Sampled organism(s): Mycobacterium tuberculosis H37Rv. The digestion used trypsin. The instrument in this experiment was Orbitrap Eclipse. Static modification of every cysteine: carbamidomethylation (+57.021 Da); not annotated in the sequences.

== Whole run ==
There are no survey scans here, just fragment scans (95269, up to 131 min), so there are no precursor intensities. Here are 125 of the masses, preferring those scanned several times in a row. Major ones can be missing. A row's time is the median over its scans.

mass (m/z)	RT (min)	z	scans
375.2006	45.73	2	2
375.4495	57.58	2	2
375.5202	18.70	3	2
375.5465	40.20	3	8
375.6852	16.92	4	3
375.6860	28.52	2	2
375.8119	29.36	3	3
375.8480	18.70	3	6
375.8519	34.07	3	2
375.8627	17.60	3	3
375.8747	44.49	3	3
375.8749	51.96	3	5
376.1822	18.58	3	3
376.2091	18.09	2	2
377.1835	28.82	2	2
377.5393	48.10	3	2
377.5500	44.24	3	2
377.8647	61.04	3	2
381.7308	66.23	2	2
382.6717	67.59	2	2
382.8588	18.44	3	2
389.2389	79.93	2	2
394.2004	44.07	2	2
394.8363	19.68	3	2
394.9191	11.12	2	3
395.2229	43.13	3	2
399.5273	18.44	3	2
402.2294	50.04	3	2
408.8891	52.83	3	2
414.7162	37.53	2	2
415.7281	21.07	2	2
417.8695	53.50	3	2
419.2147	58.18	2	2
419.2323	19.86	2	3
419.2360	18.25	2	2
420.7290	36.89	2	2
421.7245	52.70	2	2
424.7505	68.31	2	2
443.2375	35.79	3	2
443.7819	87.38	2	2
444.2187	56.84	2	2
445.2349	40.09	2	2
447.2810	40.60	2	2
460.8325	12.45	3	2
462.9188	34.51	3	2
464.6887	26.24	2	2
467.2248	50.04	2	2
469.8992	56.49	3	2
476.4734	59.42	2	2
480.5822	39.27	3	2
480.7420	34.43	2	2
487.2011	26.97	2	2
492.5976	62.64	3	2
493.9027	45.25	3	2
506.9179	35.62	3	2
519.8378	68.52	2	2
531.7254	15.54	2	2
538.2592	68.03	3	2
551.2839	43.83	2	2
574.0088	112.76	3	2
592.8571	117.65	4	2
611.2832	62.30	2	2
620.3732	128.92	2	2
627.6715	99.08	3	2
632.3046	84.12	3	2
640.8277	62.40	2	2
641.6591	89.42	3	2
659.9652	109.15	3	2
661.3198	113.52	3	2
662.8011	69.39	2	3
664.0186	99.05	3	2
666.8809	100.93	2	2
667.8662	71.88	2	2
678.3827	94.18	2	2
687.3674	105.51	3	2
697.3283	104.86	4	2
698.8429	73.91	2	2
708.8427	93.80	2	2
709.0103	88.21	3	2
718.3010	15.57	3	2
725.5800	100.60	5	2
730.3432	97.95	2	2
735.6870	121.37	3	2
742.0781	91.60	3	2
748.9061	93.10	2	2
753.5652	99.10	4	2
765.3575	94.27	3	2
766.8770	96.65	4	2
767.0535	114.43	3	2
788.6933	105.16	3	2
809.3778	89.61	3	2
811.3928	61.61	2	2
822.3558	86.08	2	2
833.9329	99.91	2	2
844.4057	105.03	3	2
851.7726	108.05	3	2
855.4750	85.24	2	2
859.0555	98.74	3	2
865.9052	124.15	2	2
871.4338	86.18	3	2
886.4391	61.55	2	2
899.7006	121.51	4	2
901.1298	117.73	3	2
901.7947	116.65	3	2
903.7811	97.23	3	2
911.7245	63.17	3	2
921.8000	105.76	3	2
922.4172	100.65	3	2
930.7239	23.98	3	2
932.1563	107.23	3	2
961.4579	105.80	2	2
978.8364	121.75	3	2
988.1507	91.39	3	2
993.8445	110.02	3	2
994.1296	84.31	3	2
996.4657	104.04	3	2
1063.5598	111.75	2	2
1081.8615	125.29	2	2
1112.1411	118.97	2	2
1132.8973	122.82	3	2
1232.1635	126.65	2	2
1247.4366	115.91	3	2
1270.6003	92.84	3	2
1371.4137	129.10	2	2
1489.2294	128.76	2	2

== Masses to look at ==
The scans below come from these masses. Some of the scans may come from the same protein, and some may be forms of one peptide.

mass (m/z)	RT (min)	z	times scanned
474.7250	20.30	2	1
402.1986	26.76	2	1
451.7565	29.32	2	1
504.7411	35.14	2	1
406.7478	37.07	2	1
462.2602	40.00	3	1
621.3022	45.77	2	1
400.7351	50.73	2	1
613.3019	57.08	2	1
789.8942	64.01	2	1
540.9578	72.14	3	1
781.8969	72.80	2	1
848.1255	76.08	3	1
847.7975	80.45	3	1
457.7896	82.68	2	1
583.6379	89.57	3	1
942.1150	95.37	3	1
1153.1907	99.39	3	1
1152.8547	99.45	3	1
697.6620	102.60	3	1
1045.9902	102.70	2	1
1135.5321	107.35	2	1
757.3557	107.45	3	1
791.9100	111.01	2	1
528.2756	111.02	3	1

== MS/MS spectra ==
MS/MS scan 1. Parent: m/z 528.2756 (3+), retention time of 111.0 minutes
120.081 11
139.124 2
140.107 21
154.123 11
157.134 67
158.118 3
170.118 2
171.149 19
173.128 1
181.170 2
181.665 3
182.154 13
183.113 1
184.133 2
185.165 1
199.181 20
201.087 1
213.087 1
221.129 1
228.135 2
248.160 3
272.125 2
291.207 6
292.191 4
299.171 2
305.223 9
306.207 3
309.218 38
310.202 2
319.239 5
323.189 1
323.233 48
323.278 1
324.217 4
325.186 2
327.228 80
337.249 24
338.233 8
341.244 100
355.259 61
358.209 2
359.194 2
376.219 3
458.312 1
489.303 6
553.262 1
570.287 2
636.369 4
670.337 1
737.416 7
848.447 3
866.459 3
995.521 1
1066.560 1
Fragment annotation: imm F = 120.081; y6 = 737.416; y4 = 489.303; y5 = 636.369; y7 = 866.459; y3 = 376.219; y2 = 248.160; y7-H2O = 848.447; b2 = 228.135; b6 = 570.287; y3-NH3 = 359.194; y3-H2O = 358.209; b3 = 299.171; y8-H2O = 995.521; b6-NH3 = 553.262; y9-H2O = 1066.560
Candidate peptides: {"LNAAEAFETFLQTK": "90%"}

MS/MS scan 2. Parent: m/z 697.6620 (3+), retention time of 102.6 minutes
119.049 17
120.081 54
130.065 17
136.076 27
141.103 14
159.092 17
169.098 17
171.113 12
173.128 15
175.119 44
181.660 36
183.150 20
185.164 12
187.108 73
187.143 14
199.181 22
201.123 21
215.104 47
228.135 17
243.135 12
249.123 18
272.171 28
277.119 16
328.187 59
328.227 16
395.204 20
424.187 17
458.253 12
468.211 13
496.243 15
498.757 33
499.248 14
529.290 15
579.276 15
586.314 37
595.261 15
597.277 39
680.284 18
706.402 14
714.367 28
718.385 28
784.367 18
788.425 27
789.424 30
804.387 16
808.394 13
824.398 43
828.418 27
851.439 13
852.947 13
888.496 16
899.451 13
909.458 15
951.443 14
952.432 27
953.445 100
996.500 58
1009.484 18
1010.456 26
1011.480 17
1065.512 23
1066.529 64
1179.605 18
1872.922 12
Fragment annotation: y9 = 996.500; imm F = 120.081; y1 = 175.119; y5 = 586.314; y9++ = 498.757; y2 = 272.171; y6 = 714.367; y7 = 828.418; a2 = 249.123; b3 = 424.187; imm W = 159.092; b2 = 277.119; y4 = 529.290; y8 = 899.451; y3 = 458.253
Candidate peptides: {"EFFWVQEEPANQGAWPR": "99%"}

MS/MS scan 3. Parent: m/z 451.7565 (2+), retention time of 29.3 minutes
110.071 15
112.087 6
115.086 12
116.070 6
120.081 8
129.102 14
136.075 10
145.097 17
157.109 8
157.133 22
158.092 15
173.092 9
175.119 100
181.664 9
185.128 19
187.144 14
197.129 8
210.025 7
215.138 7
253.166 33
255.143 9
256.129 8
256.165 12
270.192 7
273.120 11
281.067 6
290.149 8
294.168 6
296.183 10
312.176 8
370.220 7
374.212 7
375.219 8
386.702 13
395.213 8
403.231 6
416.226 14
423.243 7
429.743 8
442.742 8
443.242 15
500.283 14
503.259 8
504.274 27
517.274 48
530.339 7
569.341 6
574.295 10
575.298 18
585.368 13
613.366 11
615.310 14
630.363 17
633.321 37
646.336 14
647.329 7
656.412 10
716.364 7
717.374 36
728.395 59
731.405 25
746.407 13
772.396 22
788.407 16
Fragment annotation: y1 = 175.119; b6 = 728.395; y5 = 633.321; b2-NH3 = 253.166; y4 = 504.274; y6-NH3 = 772.396; y1-NH3 = 158.092; precursor-NH3++ = 443.242; TL-CO internal = 187.144; b4 = 500.283; y5-H2O = 615.310; a5 = 585.368; y6-NH3++ = 386.702; y2-NH3 = 273.120; b5 = 613.366; y1-H2O = 157.109; TL-H2O internal = 197.129; y6++ = 395.213; y2 = 290.149; b2 = 270.192; TL internal = 215.138; y3 = 403.231; imm R-NH3 = 112.087
Candidate peptides: {"LRETLDR": "99%"}
Probably mixed in: LAAAAEAAGR, charge 2, m/z 450.75; its peaks: b2 = 185.128; b3 = 256.165; y4 = 374.212; y5 = 503.259; y6 = 574.295; y8 = 716.364

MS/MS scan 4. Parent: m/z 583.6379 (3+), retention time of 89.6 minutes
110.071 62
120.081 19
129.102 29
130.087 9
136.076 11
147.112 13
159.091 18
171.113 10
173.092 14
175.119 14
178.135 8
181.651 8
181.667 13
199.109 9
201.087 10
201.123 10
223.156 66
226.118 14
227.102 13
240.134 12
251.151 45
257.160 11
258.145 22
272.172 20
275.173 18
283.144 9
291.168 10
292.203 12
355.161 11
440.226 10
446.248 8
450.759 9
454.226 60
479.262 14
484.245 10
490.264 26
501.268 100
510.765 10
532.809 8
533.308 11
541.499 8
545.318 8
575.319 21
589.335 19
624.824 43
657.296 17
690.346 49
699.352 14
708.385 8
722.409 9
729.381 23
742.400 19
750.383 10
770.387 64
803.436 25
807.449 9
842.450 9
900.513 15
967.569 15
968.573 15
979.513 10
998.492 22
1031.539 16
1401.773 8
Fragment annotation: y4 = 501.268; a2 = 223.156; b7 = 770.387; imm H = 110.071; b8++ = 454.226; b2 = 251.151; b11++ = 624.824; y1-H2O = 129.102; y8++ = 490.264; y6 = 729.381; y2-NH3 = 258.145; y2 = 275.173; HILD internal = 479.262; b6 = 699.352; y1 = 147.112; PE internal = 227.102; PEQ internal = 355.161; imm Y = 136.076; y2-H2O = 257.160; y4-NH3 = 484.245; y8 = 979.513; b9++ = 510.765; IG internal = 171.113; PE-CO internal = 199.109; y1-NH3 = 130.087; y7 = 842.450
Candidate peptides: {"HIGVEYAHILDPEQK": "99%"}

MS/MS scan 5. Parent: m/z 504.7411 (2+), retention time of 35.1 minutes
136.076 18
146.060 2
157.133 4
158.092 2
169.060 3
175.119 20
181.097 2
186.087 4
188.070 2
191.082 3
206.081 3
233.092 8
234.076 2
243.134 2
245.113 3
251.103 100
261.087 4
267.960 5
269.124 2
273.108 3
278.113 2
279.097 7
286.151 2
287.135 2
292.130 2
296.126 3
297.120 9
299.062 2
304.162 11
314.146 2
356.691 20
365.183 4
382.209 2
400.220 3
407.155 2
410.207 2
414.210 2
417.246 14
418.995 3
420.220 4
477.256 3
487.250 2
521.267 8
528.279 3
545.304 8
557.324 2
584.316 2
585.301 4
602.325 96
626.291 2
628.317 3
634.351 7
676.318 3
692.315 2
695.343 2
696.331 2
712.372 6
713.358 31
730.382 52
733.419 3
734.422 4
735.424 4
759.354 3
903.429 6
Fragment annotation: a2 = 251.103; y5 = 602.325; y6 = 730.382; y6-NH3 = 713.358; y6-H2O++ = 356.691; y1 = 175.119; imm Y = 136.076; y3 = 417.246; y2 = 304.162; y4 = 545.304; b2 = 279.097; y6-H2O = 712.372; QG internal = 186.087; y5-NH3 = 585.301; b2-H2O = 261.087; y4-NH3 = 528.279; y3-NH3 = 400.220; y1-NH3 = 158.092; y2-H2O = 286.151; y2-NH3 = 287.135; b3 = 407.155; YQ internal = 292.130; QGQ internal = 314.146; LE internal = 243.134; y5-H2O = 584.316
Candidate peptides: {"DYQGQLER": "99%"}

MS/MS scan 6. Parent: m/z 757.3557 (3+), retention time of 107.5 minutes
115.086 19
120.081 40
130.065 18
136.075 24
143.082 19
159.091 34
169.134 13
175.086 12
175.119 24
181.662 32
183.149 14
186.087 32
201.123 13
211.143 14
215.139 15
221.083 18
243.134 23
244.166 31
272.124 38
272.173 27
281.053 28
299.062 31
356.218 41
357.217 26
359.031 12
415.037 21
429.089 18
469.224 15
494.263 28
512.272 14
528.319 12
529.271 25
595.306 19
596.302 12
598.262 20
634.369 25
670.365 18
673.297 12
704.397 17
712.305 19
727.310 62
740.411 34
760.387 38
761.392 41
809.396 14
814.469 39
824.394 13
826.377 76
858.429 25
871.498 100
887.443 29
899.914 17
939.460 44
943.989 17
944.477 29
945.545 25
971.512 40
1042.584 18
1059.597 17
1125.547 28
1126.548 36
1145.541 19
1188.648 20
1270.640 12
Fragment annotation: y6 = 826.377; y5 = 727.310; y7 = 939.460; imm F = 120.081; SSP internal = 272.124; y8 M+1 = 1126.548; imm W = 159.091; b2 = 186.087; y8 = 1125.547; imm Y = 136.075; y1 = 175.119; y4 = 598.262; y3 = 469.224; PFGQNE internal = 673.297
Candidate peptides: {"ANISSPFGQNEWLVEEMYR": "90%"}

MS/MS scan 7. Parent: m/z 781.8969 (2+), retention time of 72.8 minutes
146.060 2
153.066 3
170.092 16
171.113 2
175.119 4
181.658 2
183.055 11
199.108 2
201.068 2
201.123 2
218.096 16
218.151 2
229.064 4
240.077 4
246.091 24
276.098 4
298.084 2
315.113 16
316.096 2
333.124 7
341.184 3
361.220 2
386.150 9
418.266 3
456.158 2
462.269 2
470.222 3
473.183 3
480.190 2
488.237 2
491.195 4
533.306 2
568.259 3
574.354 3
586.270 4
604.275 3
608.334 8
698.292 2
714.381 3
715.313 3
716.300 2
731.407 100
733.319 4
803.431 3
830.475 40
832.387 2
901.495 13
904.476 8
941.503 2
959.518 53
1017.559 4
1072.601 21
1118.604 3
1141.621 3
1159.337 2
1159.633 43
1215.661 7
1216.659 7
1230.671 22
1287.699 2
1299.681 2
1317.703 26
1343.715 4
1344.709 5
Fragment annotation: y7 = 731.407; y9 = 959.518; y11 = 1159.633; y8 = 830.475; y13 = 1317.703; b2 = 246.091; y12 = 1230.671; y10 = 1072.601; b3-H2O = 315.113; a2 = 218.096; b4-H2O = 386.150; b3 = 333.124; b2-NH3 = 229.064; b7 = 733.319; y1 = 175.119; b6-H2O = 586.270; b5 = 491.195; y7-NH3 = 714.381; b5-H2O = 473.183; y11-H2O = 1141.621; b6 = 604.275; b7-H2O = 715.313; y4 = 462.269; b7-NH3 = 716.300; b8 = 832.387; y3 = 361.220; y9-H2O = 941.503; y5 = 533.306; PT internal = 199.108; y13-H2O = 1299.681; SL internal = 201.123; PT-CO internal = 171.113; b3-NH3 = 316.096
Candidate peptides: {"NMSASLEVPTATSVR": "99%"}

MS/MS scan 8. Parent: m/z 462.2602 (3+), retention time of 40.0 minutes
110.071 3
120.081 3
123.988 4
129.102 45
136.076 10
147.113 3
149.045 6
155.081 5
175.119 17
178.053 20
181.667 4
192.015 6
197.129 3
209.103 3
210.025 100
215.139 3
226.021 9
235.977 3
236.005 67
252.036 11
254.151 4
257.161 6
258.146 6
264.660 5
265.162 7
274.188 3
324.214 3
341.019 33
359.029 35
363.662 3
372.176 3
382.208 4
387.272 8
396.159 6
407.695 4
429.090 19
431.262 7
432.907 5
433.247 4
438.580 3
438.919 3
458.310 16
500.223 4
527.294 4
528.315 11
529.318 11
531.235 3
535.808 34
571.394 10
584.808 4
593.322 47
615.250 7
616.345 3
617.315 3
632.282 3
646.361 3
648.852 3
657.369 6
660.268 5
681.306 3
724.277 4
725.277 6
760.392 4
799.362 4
Fragment annotation: y10++ = 593.322; y9++ = 535.808; y1 = 175.119; y4 = 458.310; y5 = 571.394; y3 = 387.272; y11++ = 657.369; y2-NH3 = 257.161; b7++ = 407.695; DNRN internal = 500.223; y9-NH3++ = 527.294; y10-NH3++ = 584.808; y11+++ M+1 = 438.919; y2 = 274.188; y11-NH3++ = 648.852; y11+++ = 438.580
Candidate peptides: {"AKDNRNDLAIVR": "99%"}

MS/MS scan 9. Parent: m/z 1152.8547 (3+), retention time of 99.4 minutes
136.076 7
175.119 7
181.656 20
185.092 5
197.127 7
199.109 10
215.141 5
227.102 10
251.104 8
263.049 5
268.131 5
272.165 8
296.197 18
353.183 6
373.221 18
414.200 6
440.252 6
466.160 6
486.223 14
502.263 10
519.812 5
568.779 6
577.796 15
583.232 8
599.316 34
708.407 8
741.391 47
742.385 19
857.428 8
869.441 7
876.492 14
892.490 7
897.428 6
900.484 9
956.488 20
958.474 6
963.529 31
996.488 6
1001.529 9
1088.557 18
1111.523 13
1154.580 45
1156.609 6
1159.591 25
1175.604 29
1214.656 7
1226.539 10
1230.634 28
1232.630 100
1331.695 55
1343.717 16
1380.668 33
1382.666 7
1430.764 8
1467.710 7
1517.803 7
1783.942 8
Fragment annotation: y7 = 741.391; y11 = 1154.580; y13 = 1380.668; y9 = 956.488; y3 = 373.221; y11++ = 577.796; PSSVD internal = 486.223; y4 = 502.263; b6-H2O = 583.232; y8 = 869.441; y14 = 1467.710; imm Y = 136.076; y1 = 175.119; PTSQ internal = 414.200
Candidate peptides: {"DDPSSVDPSWHEFLVDYSPEPTSQPAAEPTR": "90%"}

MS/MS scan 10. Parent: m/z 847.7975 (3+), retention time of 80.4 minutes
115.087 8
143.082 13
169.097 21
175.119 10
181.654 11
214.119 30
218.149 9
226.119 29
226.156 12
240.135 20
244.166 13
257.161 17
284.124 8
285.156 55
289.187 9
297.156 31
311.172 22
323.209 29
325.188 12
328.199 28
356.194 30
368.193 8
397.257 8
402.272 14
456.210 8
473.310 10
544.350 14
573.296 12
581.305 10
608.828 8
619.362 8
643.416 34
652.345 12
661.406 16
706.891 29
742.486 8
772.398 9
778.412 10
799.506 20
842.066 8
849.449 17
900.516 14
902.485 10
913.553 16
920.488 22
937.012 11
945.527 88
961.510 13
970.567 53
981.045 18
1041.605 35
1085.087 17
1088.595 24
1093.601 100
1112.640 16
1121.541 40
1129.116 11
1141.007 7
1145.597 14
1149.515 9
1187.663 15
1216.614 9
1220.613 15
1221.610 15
Fragment annotation: y24++ = 1093.601; y21++ = 945.527; b4 = 285.156; y11 = 970.567; y12 = 1041.605; y7 = 643.416; APQ internal = 297.156; b3 = 214.119; b5 = 356.194; PPK internal = 323.209; PQ internal = 226.119; a5 = 328.199; AAAP internal = 311.172; AP internal = 169.097; AAP internal = 240.135; y9 = 799.506; y22++ = 981.045; y24-NH3++ = 1085.087; a4 = 257.161; y13 = 1112.640; y10 = 913.553; y6 = 544.350; y4 = 402.272; b2 = 143.082; b8 = 652.345; PK internal = 226.156; y25++ = 1129.116; y21-NH3++ = 937.012; b7 = 581.305; y5 = 473.310; y3 = 289.187; y2 = 218.149; PADTA internal = 456.210; PAD internal = 284.124; a2 = 115.087; AAPQ internal = 368.193; y8 = 742.486
Candidate peptides: {"AAAAAPQAPPKPADTAAAGNGVVAALAAK": "99%"}

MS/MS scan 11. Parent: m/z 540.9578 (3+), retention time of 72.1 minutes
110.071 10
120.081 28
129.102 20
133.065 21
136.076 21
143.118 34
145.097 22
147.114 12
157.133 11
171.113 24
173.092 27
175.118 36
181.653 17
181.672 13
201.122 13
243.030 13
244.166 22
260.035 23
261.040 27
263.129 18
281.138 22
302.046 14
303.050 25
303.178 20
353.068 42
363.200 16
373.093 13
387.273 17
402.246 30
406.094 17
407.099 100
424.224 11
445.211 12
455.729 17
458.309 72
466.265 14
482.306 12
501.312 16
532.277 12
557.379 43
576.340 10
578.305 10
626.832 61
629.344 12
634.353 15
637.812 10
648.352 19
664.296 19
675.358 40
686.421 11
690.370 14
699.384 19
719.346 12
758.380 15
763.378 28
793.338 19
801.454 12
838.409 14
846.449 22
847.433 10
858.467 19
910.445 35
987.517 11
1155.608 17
Fragment annotation: y4 = 458.309; y12++ = 626.832; y5 = 557.379; y13++ = 675.358; y1 = 175.118; b2 = 173.092; a2 = 145.097; a3 = 244.166; y8 = 858.467; y11 = 1155.608; y3 = 387.273; PPPA internal = 363.200; b7 = 634.353; b5 = 466.265; y7 = 801.454; y9 = 987.517; y6 = 686.421; y11++ = 578.305
Candidate peptides: {"TAVPPPAEGDEVAVLR": "99%"}
Probably mixed in: AVFDM[+15.9949]VVAGR, charge 2, m/z 540.78; its peaks: b2 = 171.113; y3 = 303.178; y4 = 402.246; y5 = 501.312; y6 = 648.352; y7 = 763.378; y8 = 910.445

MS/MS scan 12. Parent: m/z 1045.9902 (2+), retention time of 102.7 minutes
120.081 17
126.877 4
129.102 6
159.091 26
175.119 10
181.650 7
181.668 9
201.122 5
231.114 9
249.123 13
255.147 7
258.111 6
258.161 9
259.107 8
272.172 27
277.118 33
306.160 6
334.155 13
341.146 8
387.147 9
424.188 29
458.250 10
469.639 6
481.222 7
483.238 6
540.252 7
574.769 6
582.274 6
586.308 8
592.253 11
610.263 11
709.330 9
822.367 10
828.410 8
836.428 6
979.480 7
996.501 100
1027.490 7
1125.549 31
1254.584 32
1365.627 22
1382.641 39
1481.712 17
Same neutral mass as scan 2, at another charge and at about the same time. Recurring here: scan 2's b2, b3, y1, y2, y3, y5, y7 and y9.
Fragment annotation: y9 = 996.501; y12 = 1382.641; b2 = 277.118; y11 = 1254.584; y10 = 1125.549; b3 = 424.188; y2 = 272.172; imm W = 159.091; y12-NH3 = 1365.627; imm F = 120.081; y13 = 1481.712; FW internal = 334.155; a2 = 249.123; b4 = 610.263; b4-H2O = 592.253; y1 = 175.119; y3 = 458.250; b5 = 709.330; y7 = 828.410; y5 = 586.308; b2-H2O = 259.107; FFW internal = 481.222; y9-NH3 = 979.480; y2-NH3 = 255.147; a4 = 582.274; FW-CO internal = 306.160; QE internal = 258.111
Candidate peptides: {"EFFWVQEEPANQGAWPR": "99%"}

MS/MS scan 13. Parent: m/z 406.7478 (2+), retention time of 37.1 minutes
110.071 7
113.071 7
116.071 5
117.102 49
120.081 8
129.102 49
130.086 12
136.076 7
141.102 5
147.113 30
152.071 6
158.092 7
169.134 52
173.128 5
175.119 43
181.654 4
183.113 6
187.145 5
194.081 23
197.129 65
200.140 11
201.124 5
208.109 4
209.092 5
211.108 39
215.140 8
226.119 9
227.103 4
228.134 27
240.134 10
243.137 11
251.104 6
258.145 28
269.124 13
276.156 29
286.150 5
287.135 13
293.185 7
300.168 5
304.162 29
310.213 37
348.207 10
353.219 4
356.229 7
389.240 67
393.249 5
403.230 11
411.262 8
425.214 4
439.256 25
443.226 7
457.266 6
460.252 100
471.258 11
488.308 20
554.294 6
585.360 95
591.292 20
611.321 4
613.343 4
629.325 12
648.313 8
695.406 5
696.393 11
Fragment annotation: y5 = 585.360; y3 = 389.240; y1-H2O = 129.102; b2-NH3 = 211.108; PVL internal = 310.213; y1 = 147.113; y2 = 276.156; y2-H2O = 258.145; b2 = 228.134; PVLE internal = 439.256; y4 = 488.308; y1-NH3 = 130.086; a2 = 200.140; y6-NH3 = 696.393; y6-H2O++ = 348.207; y5++ = 293.185; y6-H2O = 695.406
Candidate peptides: {"VQPVLEK": "99%"}
Probably mixed in: KNIDTGMGVER, charge 3, m/z 407.21; its peaks: y1 = 175.119; y2 = 304.162; b3 = 356.229; y3 = 403.230; y4 = 460.252; b4 = 471.258; y5 = 591.292; b6 = 629.325; y6 = 648.313

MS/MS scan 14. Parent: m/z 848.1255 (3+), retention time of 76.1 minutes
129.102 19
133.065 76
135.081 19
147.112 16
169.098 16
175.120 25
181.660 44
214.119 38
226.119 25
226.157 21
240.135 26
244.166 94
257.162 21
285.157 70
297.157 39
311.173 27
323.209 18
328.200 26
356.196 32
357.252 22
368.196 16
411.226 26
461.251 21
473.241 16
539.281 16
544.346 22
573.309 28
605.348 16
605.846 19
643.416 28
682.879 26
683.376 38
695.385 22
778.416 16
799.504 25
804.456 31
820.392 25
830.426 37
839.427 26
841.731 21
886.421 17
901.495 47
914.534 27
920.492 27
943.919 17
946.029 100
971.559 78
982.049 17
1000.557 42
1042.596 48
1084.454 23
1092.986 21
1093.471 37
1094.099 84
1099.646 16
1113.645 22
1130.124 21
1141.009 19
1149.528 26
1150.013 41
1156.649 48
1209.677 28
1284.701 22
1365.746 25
Compared with scan 10, the neutral mass is about 0.98 Da heavier. Shared peaks include that scan's b3, b4, b5, y6, y7 and y9. Moved by the same mass, divided by the ion's charge: scan 10's y10 to 914.534, y11 to 971.559, y12 to 1042.596, y13 to 1113.645, y21++ to 946.029.
Fragment annotation: y21++ = 946.029; y24++ = 1094.099; y11 = 971.559; b4 = 285.157; y12 = 1042.596; APQ internal = 297.157; b3 = 214.119; b5 = 356.196; y7 = 643.416; AAAP internal = 311.173; y10 = 914.534; AAP internal = 240.135; a5 = 328.200; y9 = 799.504; y13 = 1113.645; y6 = 544.346; a4 = 257.162; y1-H2O = 129.102; PPK internal = 323.209; y1 = 147.112; AAPQ internal = 368.196
Candidate peptides: {"AAAAAPQAPPKPADTAAAGN[+0.9840]GVVAALAAK": "90%"}

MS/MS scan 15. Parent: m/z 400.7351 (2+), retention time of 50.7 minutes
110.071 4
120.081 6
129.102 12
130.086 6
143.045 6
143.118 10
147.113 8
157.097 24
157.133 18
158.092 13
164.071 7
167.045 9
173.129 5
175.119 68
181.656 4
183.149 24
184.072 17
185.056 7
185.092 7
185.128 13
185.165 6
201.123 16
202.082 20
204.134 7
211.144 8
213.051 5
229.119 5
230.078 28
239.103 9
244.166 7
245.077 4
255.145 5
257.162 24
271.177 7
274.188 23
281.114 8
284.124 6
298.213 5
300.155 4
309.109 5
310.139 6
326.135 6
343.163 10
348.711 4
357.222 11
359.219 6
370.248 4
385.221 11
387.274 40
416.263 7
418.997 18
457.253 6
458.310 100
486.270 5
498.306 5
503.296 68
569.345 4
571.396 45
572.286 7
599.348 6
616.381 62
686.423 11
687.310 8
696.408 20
Relative to scan 8, the neutral mass is about 584.30 Da lighter. Shared peaks include scan 8's y1, y2, y3, y4 and y5.
Fragment annotation: y4 = 458.310; y1 = 175.119; y5 = 571.396; y3 = 387.274; b2 = 230.078; y2-NH3 = 257.162; y2 = 274.188; a2 = 202.082; LA-CO internal = 157.133; DL-CO internal = 201.123; y1-NH3 = 158.092; LA internal = 185.128; y6 = 686.423; b3 = 343.163; b3-NH3 = 326.135; LAI internal = 298.213; b2-NH3 = 213.051; DL internal = 229.119; y3-NH3 = 370.248; DLA internal = 300.155
Candidate peptides: {"NDLAIVR": "99%"}

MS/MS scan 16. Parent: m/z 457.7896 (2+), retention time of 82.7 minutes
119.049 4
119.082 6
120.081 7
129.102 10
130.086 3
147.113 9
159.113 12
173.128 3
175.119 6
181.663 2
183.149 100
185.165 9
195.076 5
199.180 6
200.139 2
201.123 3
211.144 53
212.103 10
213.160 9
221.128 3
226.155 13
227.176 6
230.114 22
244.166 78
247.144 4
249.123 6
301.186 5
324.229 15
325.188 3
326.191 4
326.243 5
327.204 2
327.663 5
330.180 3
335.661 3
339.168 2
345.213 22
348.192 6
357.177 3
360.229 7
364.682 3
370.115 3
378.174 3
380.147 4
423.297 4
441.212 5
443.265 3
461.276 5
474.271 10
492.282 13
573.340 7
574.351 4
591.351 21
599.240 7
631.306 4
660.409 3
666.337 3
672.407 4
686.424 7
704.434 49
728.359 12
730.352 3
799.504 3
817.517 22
Fragment annotation: a2 = 183.149; y2 = 244.166; b2 = 211.144; y6 = 704.434; y7 = 817.517; y3 = 345.213; y5 = 591.351; b3 = 324.229; y2-H2O = 226.155; y4 = 492.282; y1-H2O = 129.102; y4-H2O = 474.271; IV internal = 213.160; IV-CO internal = 185.165; y1 = 147.113; IVF internal = 360.229; y6-H2O = 686.424; imm F = 120.081; y5-H2O = 573.340; FT internal = 249.123; VFT internal = 348.192; LI internal = 227.176; LI-CO internal = 199.180; IVFT internal = 461.276; LIV internal = 326.243; b4 = 423.297; VF internal = 247.144; y1-NH3 = 130.086; y7-H2O = 799.504; VFT-H2O internal = 330.180; FT-CO internal = 221.128; y3-H2O = 327.204
Candidate peptides: {"PLIVFTPK": "99%"}

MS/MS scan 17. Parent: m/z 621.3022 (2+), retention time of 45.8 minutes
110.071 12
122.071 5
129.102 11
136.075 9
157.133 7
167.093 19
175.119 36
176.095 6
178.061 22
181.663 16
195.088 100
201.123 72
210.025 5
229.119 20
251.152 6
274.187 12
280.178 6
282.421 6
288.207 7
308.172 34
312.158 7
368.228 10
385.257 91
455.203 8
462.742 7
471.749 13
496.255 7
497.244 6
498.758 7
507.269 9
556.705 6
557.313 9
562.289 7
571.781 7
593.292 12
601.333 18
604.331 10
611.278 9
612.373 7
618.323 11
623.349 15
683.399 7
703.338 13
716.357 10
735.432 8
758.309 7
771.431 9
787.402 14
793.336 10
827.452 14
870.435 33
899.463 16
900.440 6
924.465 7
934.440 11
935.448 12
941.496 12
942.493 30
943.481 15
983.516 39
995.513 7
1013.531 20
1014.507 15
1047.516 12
Fragment annotation: b2 = 195.088; y3 = 385.257; y9-CH4SO = 983.516; y1 = 175.119; b3 = 308.172; y8-CH4SO = 870.435; a2 = 167.093; y5 = 601.333; y7 = 787.402; imm H = 110.071; y9 = 1047.516; y8 M+1 = 935.448; y8 = 934.440; y3-NH3 = 368.228; y6 = 716.357; b4 = 455.203; y2 = 288.207; a3 = 280.178
Candidate peptides: {"GHLM[+15.9949]ADTDPLR": "99%"}

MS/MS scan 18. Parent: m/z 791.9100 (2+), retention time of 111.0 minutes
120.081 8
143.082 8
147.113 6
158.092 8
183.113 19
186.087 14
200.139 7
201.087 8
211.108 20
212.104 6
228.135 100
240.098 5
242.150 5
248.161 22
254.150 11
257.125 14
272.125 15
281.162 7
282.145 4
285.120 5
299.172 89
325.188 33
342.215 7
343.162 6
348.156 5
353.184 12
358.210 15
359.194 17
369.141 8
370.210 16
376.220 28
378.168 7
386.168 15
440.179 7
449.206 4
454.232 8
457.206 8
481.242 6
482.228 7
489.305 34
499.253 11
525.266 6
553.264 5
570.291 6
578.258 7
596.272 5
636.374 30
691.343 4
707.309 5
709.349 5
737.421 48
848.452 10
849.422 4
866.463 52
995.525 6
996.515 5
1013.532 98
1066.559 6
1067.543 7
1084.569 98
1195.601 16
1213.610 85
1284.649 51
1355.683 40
Same neutral mass as scan 1, in a different charge state and at about the same time. The peaks in common include that scan's b3, b6, y2, y3, y4, y5, y6 and y7.
Fragment annotation: b2 = 228.135; y9 = 1084.569; y8 = 1013.532; b3 = 299.172; y10 = 1213.610; y7 = 866.463; y11 = 1284.649; y6 = 737.421; y12 = 1355.683; y4 = 489.305; y5 = 636.374; y3 = 376.220; y2 = 248.161; b2-NH3 = 211.108; y3-NH3 = 359.194; b4 = 370.210; y10-H2O = 1195.601; NAAE internal = 386.168; y3-H2O = 358.210; AAE internal = 272.125; NA internal = 186.087; NAA internal = 257.125; b4-NH3 = 353.184; b5 = 499.253; y7-H2O = 848.452; imm F = 120.081; AE internal = 201.087; NA-CO internal = 158.092; AA internal = 143.082; FET internal = 378.168; y9-NH3 = 1067.543; a2 = 200.139; b5-NH3 = 482.228; a4 = 342.215; b3-H2O = 281.162; y1 = 147.113; b6 = 570.291; AAEA internal = 343.162; b5-H2O = 481.242; y9-H2O = 1066.559; y8-H2O = 995.525; EAF internal = 348.156; LQ internal = 242.150; b6-NH3 = 553.264; y8-NH3 = 996.515; AFET internal = 449.206; b3-NH3 = 282.145
Candidate peptides: {"LNAAEAFETFLQTK": "98%"}

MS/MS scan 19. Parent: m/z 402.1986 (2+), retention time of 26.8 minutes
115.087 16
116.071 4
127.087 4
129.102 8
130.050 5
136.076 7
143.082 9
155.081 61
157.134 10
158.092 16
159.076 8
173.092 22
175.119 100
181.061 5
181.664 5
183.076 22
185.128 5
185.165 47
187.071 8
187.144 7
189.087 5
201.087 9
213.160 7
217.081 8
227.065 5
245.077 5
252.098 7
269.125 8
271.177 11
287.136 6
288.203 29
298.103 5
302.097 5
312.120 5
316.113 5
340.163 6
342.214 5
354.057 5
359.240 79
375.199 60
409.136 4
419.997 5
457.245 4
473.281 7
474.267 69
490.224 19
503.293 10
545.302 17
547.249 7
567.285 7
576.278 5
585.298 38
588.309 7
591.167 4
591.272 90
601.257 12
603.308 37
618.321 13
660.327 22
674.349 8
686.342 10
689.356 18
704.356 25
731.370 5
Fragment annotation: y1 = 175.119; y3 = 359.240; y4 = 474.267; y5-H2O = 585.298; y5 = 603.308; y2 = 288.203; a2 = 173.092; b2-H2O = 183.076; y1-NH3 = 158.092; y2-NH3 = 271.177; AL-CO internal = 157.134; b2 = 201.087; ED-CO internal = 217.081; DA-CO internal = 159.076; y6 = 674.349; DA internal = 187.071; AL internal = 185.128; ED-H2O internal = 227.065; y3-NH3 = 342.214; AED internal = 316.113; AED-H2O internal = 298.103; b3-H2O = 312.120; ED internal = 245.077; y4-NH3 = 457.245
Candidate peptides: {"EAEDALR": "99%"}

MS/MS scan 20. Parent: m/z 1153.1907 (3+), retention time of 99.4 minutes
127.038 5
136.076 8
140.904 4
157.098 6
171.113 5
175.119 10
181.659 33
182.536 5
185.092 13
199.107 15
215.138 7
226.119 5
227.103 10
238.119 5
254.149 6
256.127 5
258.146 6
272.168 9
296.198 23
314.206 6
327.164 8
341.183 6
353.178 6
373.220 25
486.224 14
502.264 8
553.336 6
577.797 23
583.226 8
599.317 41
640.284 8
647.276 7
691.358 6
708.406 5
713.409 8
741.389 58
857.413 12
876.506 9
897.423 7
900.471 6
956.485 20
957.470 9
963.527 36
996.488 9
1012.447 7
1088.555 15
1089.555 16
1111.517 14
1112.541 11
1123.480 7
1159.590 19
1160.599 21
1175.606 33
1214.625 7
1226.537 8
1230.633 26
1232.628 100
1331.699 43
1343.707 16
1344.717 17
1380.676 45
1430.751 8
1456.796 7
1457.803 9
Fragment annotation: y7 = 741.389; y13 = 1380.676; y3 = 373.220; y11++ = 577.797; y9 = 956.485; PSSVD internal = 486.224; y1 = 175.119; y4 = 502.264; imm Y = 136.076
Candidate peptides: {"DDPSSVDPSWHEFLVDYSPEPTSQPAAEPTR selected as M+1": "60%", "something else": "40%"}

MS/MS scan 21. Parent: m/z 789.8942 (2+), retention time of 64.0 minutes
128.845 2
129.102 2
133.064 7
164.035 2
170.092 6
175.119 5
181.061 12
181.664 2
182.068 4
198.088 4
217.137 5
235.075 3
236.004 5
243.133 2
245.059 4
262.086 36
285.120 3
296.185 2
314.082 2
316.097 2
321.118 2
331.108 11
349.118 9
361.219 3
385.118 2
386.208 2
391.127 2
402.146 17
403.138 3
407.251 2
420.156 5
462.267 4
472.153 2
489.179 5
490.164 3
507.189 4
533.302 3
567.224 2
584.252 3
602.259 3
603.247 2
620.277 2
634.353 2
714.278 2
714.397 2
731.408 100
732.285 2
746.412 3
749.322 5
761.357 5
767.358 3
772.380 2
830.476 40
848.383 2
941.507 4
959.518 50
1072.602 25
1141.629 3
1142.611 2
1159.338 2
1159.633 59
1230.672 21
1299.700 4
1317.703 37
Relative to scan 7, this peptide measures about 15.99 Da heavier. Recurring here: that scan's y5, y7, y8, y9, y10, y11, y12 and y13. Moved by the same mass: scan 7's b2 to 262.086, b3 to 349.118, b5 to 507.189, b6 to 620.277, b7 to 749.322.
Fragment annotation: y7 = 731.408; y11 = 1159.633; y9 = 959.518; y8 = 830.476; y13 = 1317.703; b2 = 262.086; y10 = 1072.602; y12 = 1230.672; b4-H2O = 402.146; b3-H2O = 331.108; b3 = 349.118; b7 = 749.322; b5-H2O = 489.179; b4 = 420.156; y1 = 175.119; y4 = 462.267; b2-NH3 = 245.059; b5 = 507.189; y13-H2O = 1299.700; y9-H2O = 941.507; b2-CH4SO = 198.088; y11-H2O = 1141.629; b5-NH3 = 490.164; b6-H2O = 602.259; M[+15.9949]S internal = 235.075; b3-CH4SO = 285.120; y5 = 533.302; y3 = 361.219; b7-NH3 = 732.285; y11-NH3 = 1142.611; y6 = 634.353; b6 = 620.277; LE internal = 243.133; b6-NH3 = 603.247; b8 = 848.383
Candidate peptides: {"NM[+15.9949]SASLEVPTATSVR": "99%"}

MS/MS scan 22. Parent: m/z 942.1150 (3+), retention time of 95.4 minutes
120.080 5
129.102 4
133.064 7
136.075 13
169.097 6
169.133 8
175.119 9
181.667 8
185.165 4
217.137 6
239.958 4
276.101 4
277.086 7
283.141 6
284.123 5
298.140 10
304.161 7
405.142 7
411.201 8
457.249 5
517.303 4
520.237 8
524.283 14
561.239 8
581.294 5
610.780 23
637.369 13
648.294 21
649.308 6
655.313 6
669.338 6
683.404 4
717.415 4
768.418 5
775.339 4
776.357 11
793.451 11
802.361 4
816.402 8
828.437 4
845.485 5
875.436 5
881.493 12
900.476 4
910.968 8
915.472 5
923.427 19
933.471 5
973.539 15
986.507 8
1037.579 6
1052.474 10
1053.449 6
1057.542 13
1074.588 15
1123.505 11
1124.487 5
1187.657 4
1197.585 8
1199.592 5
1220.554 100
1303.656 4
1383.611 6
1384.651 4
Fragment annotation: y11 = 1220.554; y11++ = 610.780; y6 = 648.294; y8 = 923.427; PGQGAI internal = 524.283; imm Y = 136.075; b9 = 881.493; y7 = 776.357; y10 = 1123.505; y9 = 1052.474; PAE internal = 298.140; y1 = 175.119; PGQGA internal = 411.201; y4 = 520.237; M[+15.9949]E internal = 277.086; y2 = 304.161; GAM[+15.9949]E internal = 405.142; y12 = 1383.611; PA internal = 169.097; PGQ internal = 283.141; b11 = 1037.579; a2 = 217.137; imm F = 120.080; GAM[+15.9949] internal = 276.101
Candidate peptides: {"LMPGQGAIIGVGAM[+15.9949]EYPAEFQGASEER": "99%"}

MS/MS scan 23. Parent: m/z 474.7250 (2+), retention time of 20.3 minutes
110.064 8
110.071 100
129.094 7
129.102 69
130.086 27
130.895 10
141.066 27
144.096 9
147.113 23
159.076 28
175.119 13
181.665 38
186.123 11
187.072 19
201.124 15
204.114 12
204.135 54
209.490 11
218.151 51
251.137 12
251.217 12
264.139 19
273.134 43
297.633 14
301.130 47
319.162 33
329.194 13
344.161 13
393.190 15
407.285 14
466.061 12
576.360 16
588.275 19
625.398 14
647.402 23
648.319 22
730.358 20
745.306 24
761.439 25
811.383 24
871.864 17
Fragment annotation: imm H = 110.071; y1-H2O = 129.102; y2 = 204.135; b2 = 301.130; a2 = 273.134; y3 = 319.162; y1-NH3 = 130.086; y7 = 811.383; y1 = 147.113; y6 = 648.319; y2-H2O = 186.123
Candidate peptides: {"HYTEVDGK": "99%"}

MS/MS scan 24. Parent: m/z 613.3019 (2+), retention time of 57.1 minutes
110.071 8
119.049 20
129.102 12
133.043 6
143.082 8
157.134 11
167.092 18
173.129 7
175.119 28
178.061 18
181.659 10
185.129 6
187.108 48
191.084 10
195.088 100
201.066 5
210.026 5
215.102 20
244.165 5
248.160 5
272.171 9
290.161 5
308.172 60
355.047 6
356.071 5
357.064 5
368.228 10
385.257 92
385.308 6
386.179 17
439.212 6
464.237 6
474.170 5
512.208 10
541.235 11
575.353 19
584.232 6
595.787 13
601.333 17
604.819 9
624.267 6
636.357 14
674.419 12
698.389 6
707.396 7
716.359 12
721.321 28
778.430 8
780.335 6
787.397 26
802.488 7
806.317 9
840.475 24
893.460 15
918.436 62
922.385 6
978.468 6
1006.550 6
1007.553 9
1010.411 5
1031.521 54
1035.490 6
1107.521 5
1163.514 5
Compared with scan 17, this peptide measures about 16.00 Da lighter. Recurring here: scan 17's b2, b3, y1, y3, y5, y6 and y7. Moved by the same mass: that scan's b4 to 439.212, y8 to 918.436, y9 to 1031.521.
Fragment annotation: b2 = 195.088; y3 = 385.257; y8 = 918.436; b3 = 308.172; y9 = 1031.521; y1 = 175.119; y7 = 787.397; a2 = 167.092; y5 = 601.333; y6 = 716.359; y3-NH3 = 368.228; imm H = 110.071; b4 = 439.212; b3-H2O = 290.161
Candidate peptides: {"GHLMADTDPLR": "99%"}

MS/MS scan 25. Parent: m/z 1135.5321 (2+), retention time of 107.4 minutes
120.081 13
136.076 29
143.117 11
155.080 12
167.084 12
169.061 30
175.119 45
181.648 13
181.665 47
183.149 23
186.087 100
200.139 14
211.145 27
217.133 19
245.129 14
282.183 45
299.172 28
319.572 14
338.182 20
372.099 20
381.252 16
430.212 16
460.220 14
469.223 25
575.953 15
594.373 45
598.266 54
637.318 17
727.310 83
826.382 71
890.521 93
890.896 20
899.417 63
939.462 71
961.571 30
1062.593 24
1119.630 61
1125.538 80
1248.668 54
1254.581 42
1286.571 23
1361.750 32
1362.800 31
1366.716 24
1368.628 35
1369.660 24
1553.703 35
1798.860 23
Same neutral mass as scan 6, in a different charge state and at about the same time. The peaks in common include that scan's b2, y1, y3, y4, y5, y6, y7 and y8.
Fragment annotation: b2 = 186.087; y5 = 727.310; y8 = 1125.538; y6 = 826.382; y7 = 939.462; y14++ = 899.417; y4 = 598.266; y1 = 175.119; y9 = 1254.581; y10 = 1368.628; y12 = 1553.703; b2-NH3 = 169.061; imm Y = 136.076; b3 = 299.172; y3 = 469.223; y14-NH3++ = 890.896; y2 = 338.182; PF-CO internal = 217.133; PF internal = 245.129; imm F = 120.081
Candidate peptides: {"ANISSPFGQNEWLVEEMYR": "99%"}
Probably mixed in: GPVTGEQGTGTTAEVYLPLAVLEGTAPAQPPKPR, charge 3, m/z 1134.94; its peaks: b2 = 155.080; y5 = 594.373; y8 = 890.521; y11 = 1119.630; y12 = 1248.668; y13 = 1361.750

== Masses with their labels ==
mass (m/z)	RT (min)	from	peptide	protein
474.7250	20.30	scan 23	HYTEVDGK	kgd
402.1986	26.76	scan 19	EAEDALR	kgd
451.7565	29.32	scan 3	LRETLDR	kgd
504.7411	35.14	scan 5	DYQGQLER	kgd
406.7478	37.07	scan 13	VQPVLEK	kgd
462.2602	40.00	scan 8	AKDNRNDLAIVR	kgd
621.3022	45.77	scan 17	GHLM[+15.9949]ADTDPLR	kgd
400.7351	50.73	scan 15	NDLAIVR	kgd
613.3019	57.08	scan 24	GHLMADTDPLR	kgd
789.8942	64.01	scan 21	NM[+15.9949]SASLEVPTATSVR	kgd
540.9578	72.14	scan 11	TAVPPPAEGDEVAVLR	kgd
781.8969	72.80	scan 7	NMSASLEVPTATSVR	kgd
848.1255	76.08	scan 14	AAAAAPQAPPKPADTAAAGN[+0.9840]GVVAALAAK	kgd
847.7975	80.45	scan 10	AAAAAPQAPPKPADTAAAGNGVVAALAAK	kgd
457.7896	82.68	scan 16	PLIVFTPK	kgd
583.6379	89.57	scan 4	HIGVEYAHILDPEQK	kgd
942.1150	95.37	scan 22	LMPGQGAIIGVGAM[+15.9949]EYPAEFQGASEER	kgd
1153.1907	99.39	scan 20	DDPSSVDPSWHEFLVDYSPEPTSQPAAEPTR selected as M+1 (uncertain)	kgd, if the peptide is right
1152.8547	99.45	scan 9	DDPSSVDPSWHEFLVDYSPEPTSQPAAEPTR	kgd
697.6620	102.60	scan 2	EFFWVQEEPANQGAWPR	kgd
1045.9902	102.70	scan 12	EFFWVQEEPANQGAWPR	kgd
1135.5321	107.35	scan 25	ANISSPFGQNEWLVEEMYR	kgd
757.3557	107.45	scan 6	ANISSPFGQNEWLVEEMYR	kgd
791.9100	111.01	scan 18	LNAAEAFETFLQTK	kgd
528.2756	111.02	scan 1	LNAAEAFETFLQTK	kgd

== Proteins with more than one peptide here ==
- Scans 1, 2, 3, 4, 5, 6, 7, 8, 9, 10, 11, 12, 13, 14, 15, 16, 17, 18, 19, 21, 22, 23, 24 and 25: 18 peptides of Multifunctional 2-oxoglutarate metabolism enzyme (kgd, P9WIS5). These scans cover residues 2-20, 24-54, 64-108, 117-131, 180-187, 272-298, 383-393, 448-462, 488-501, 792-806, 864-870, 1067-1074, 1132-1143, 1155-1161 and 1167-1183 of its 1231 residues. Scan 20 may belong here too.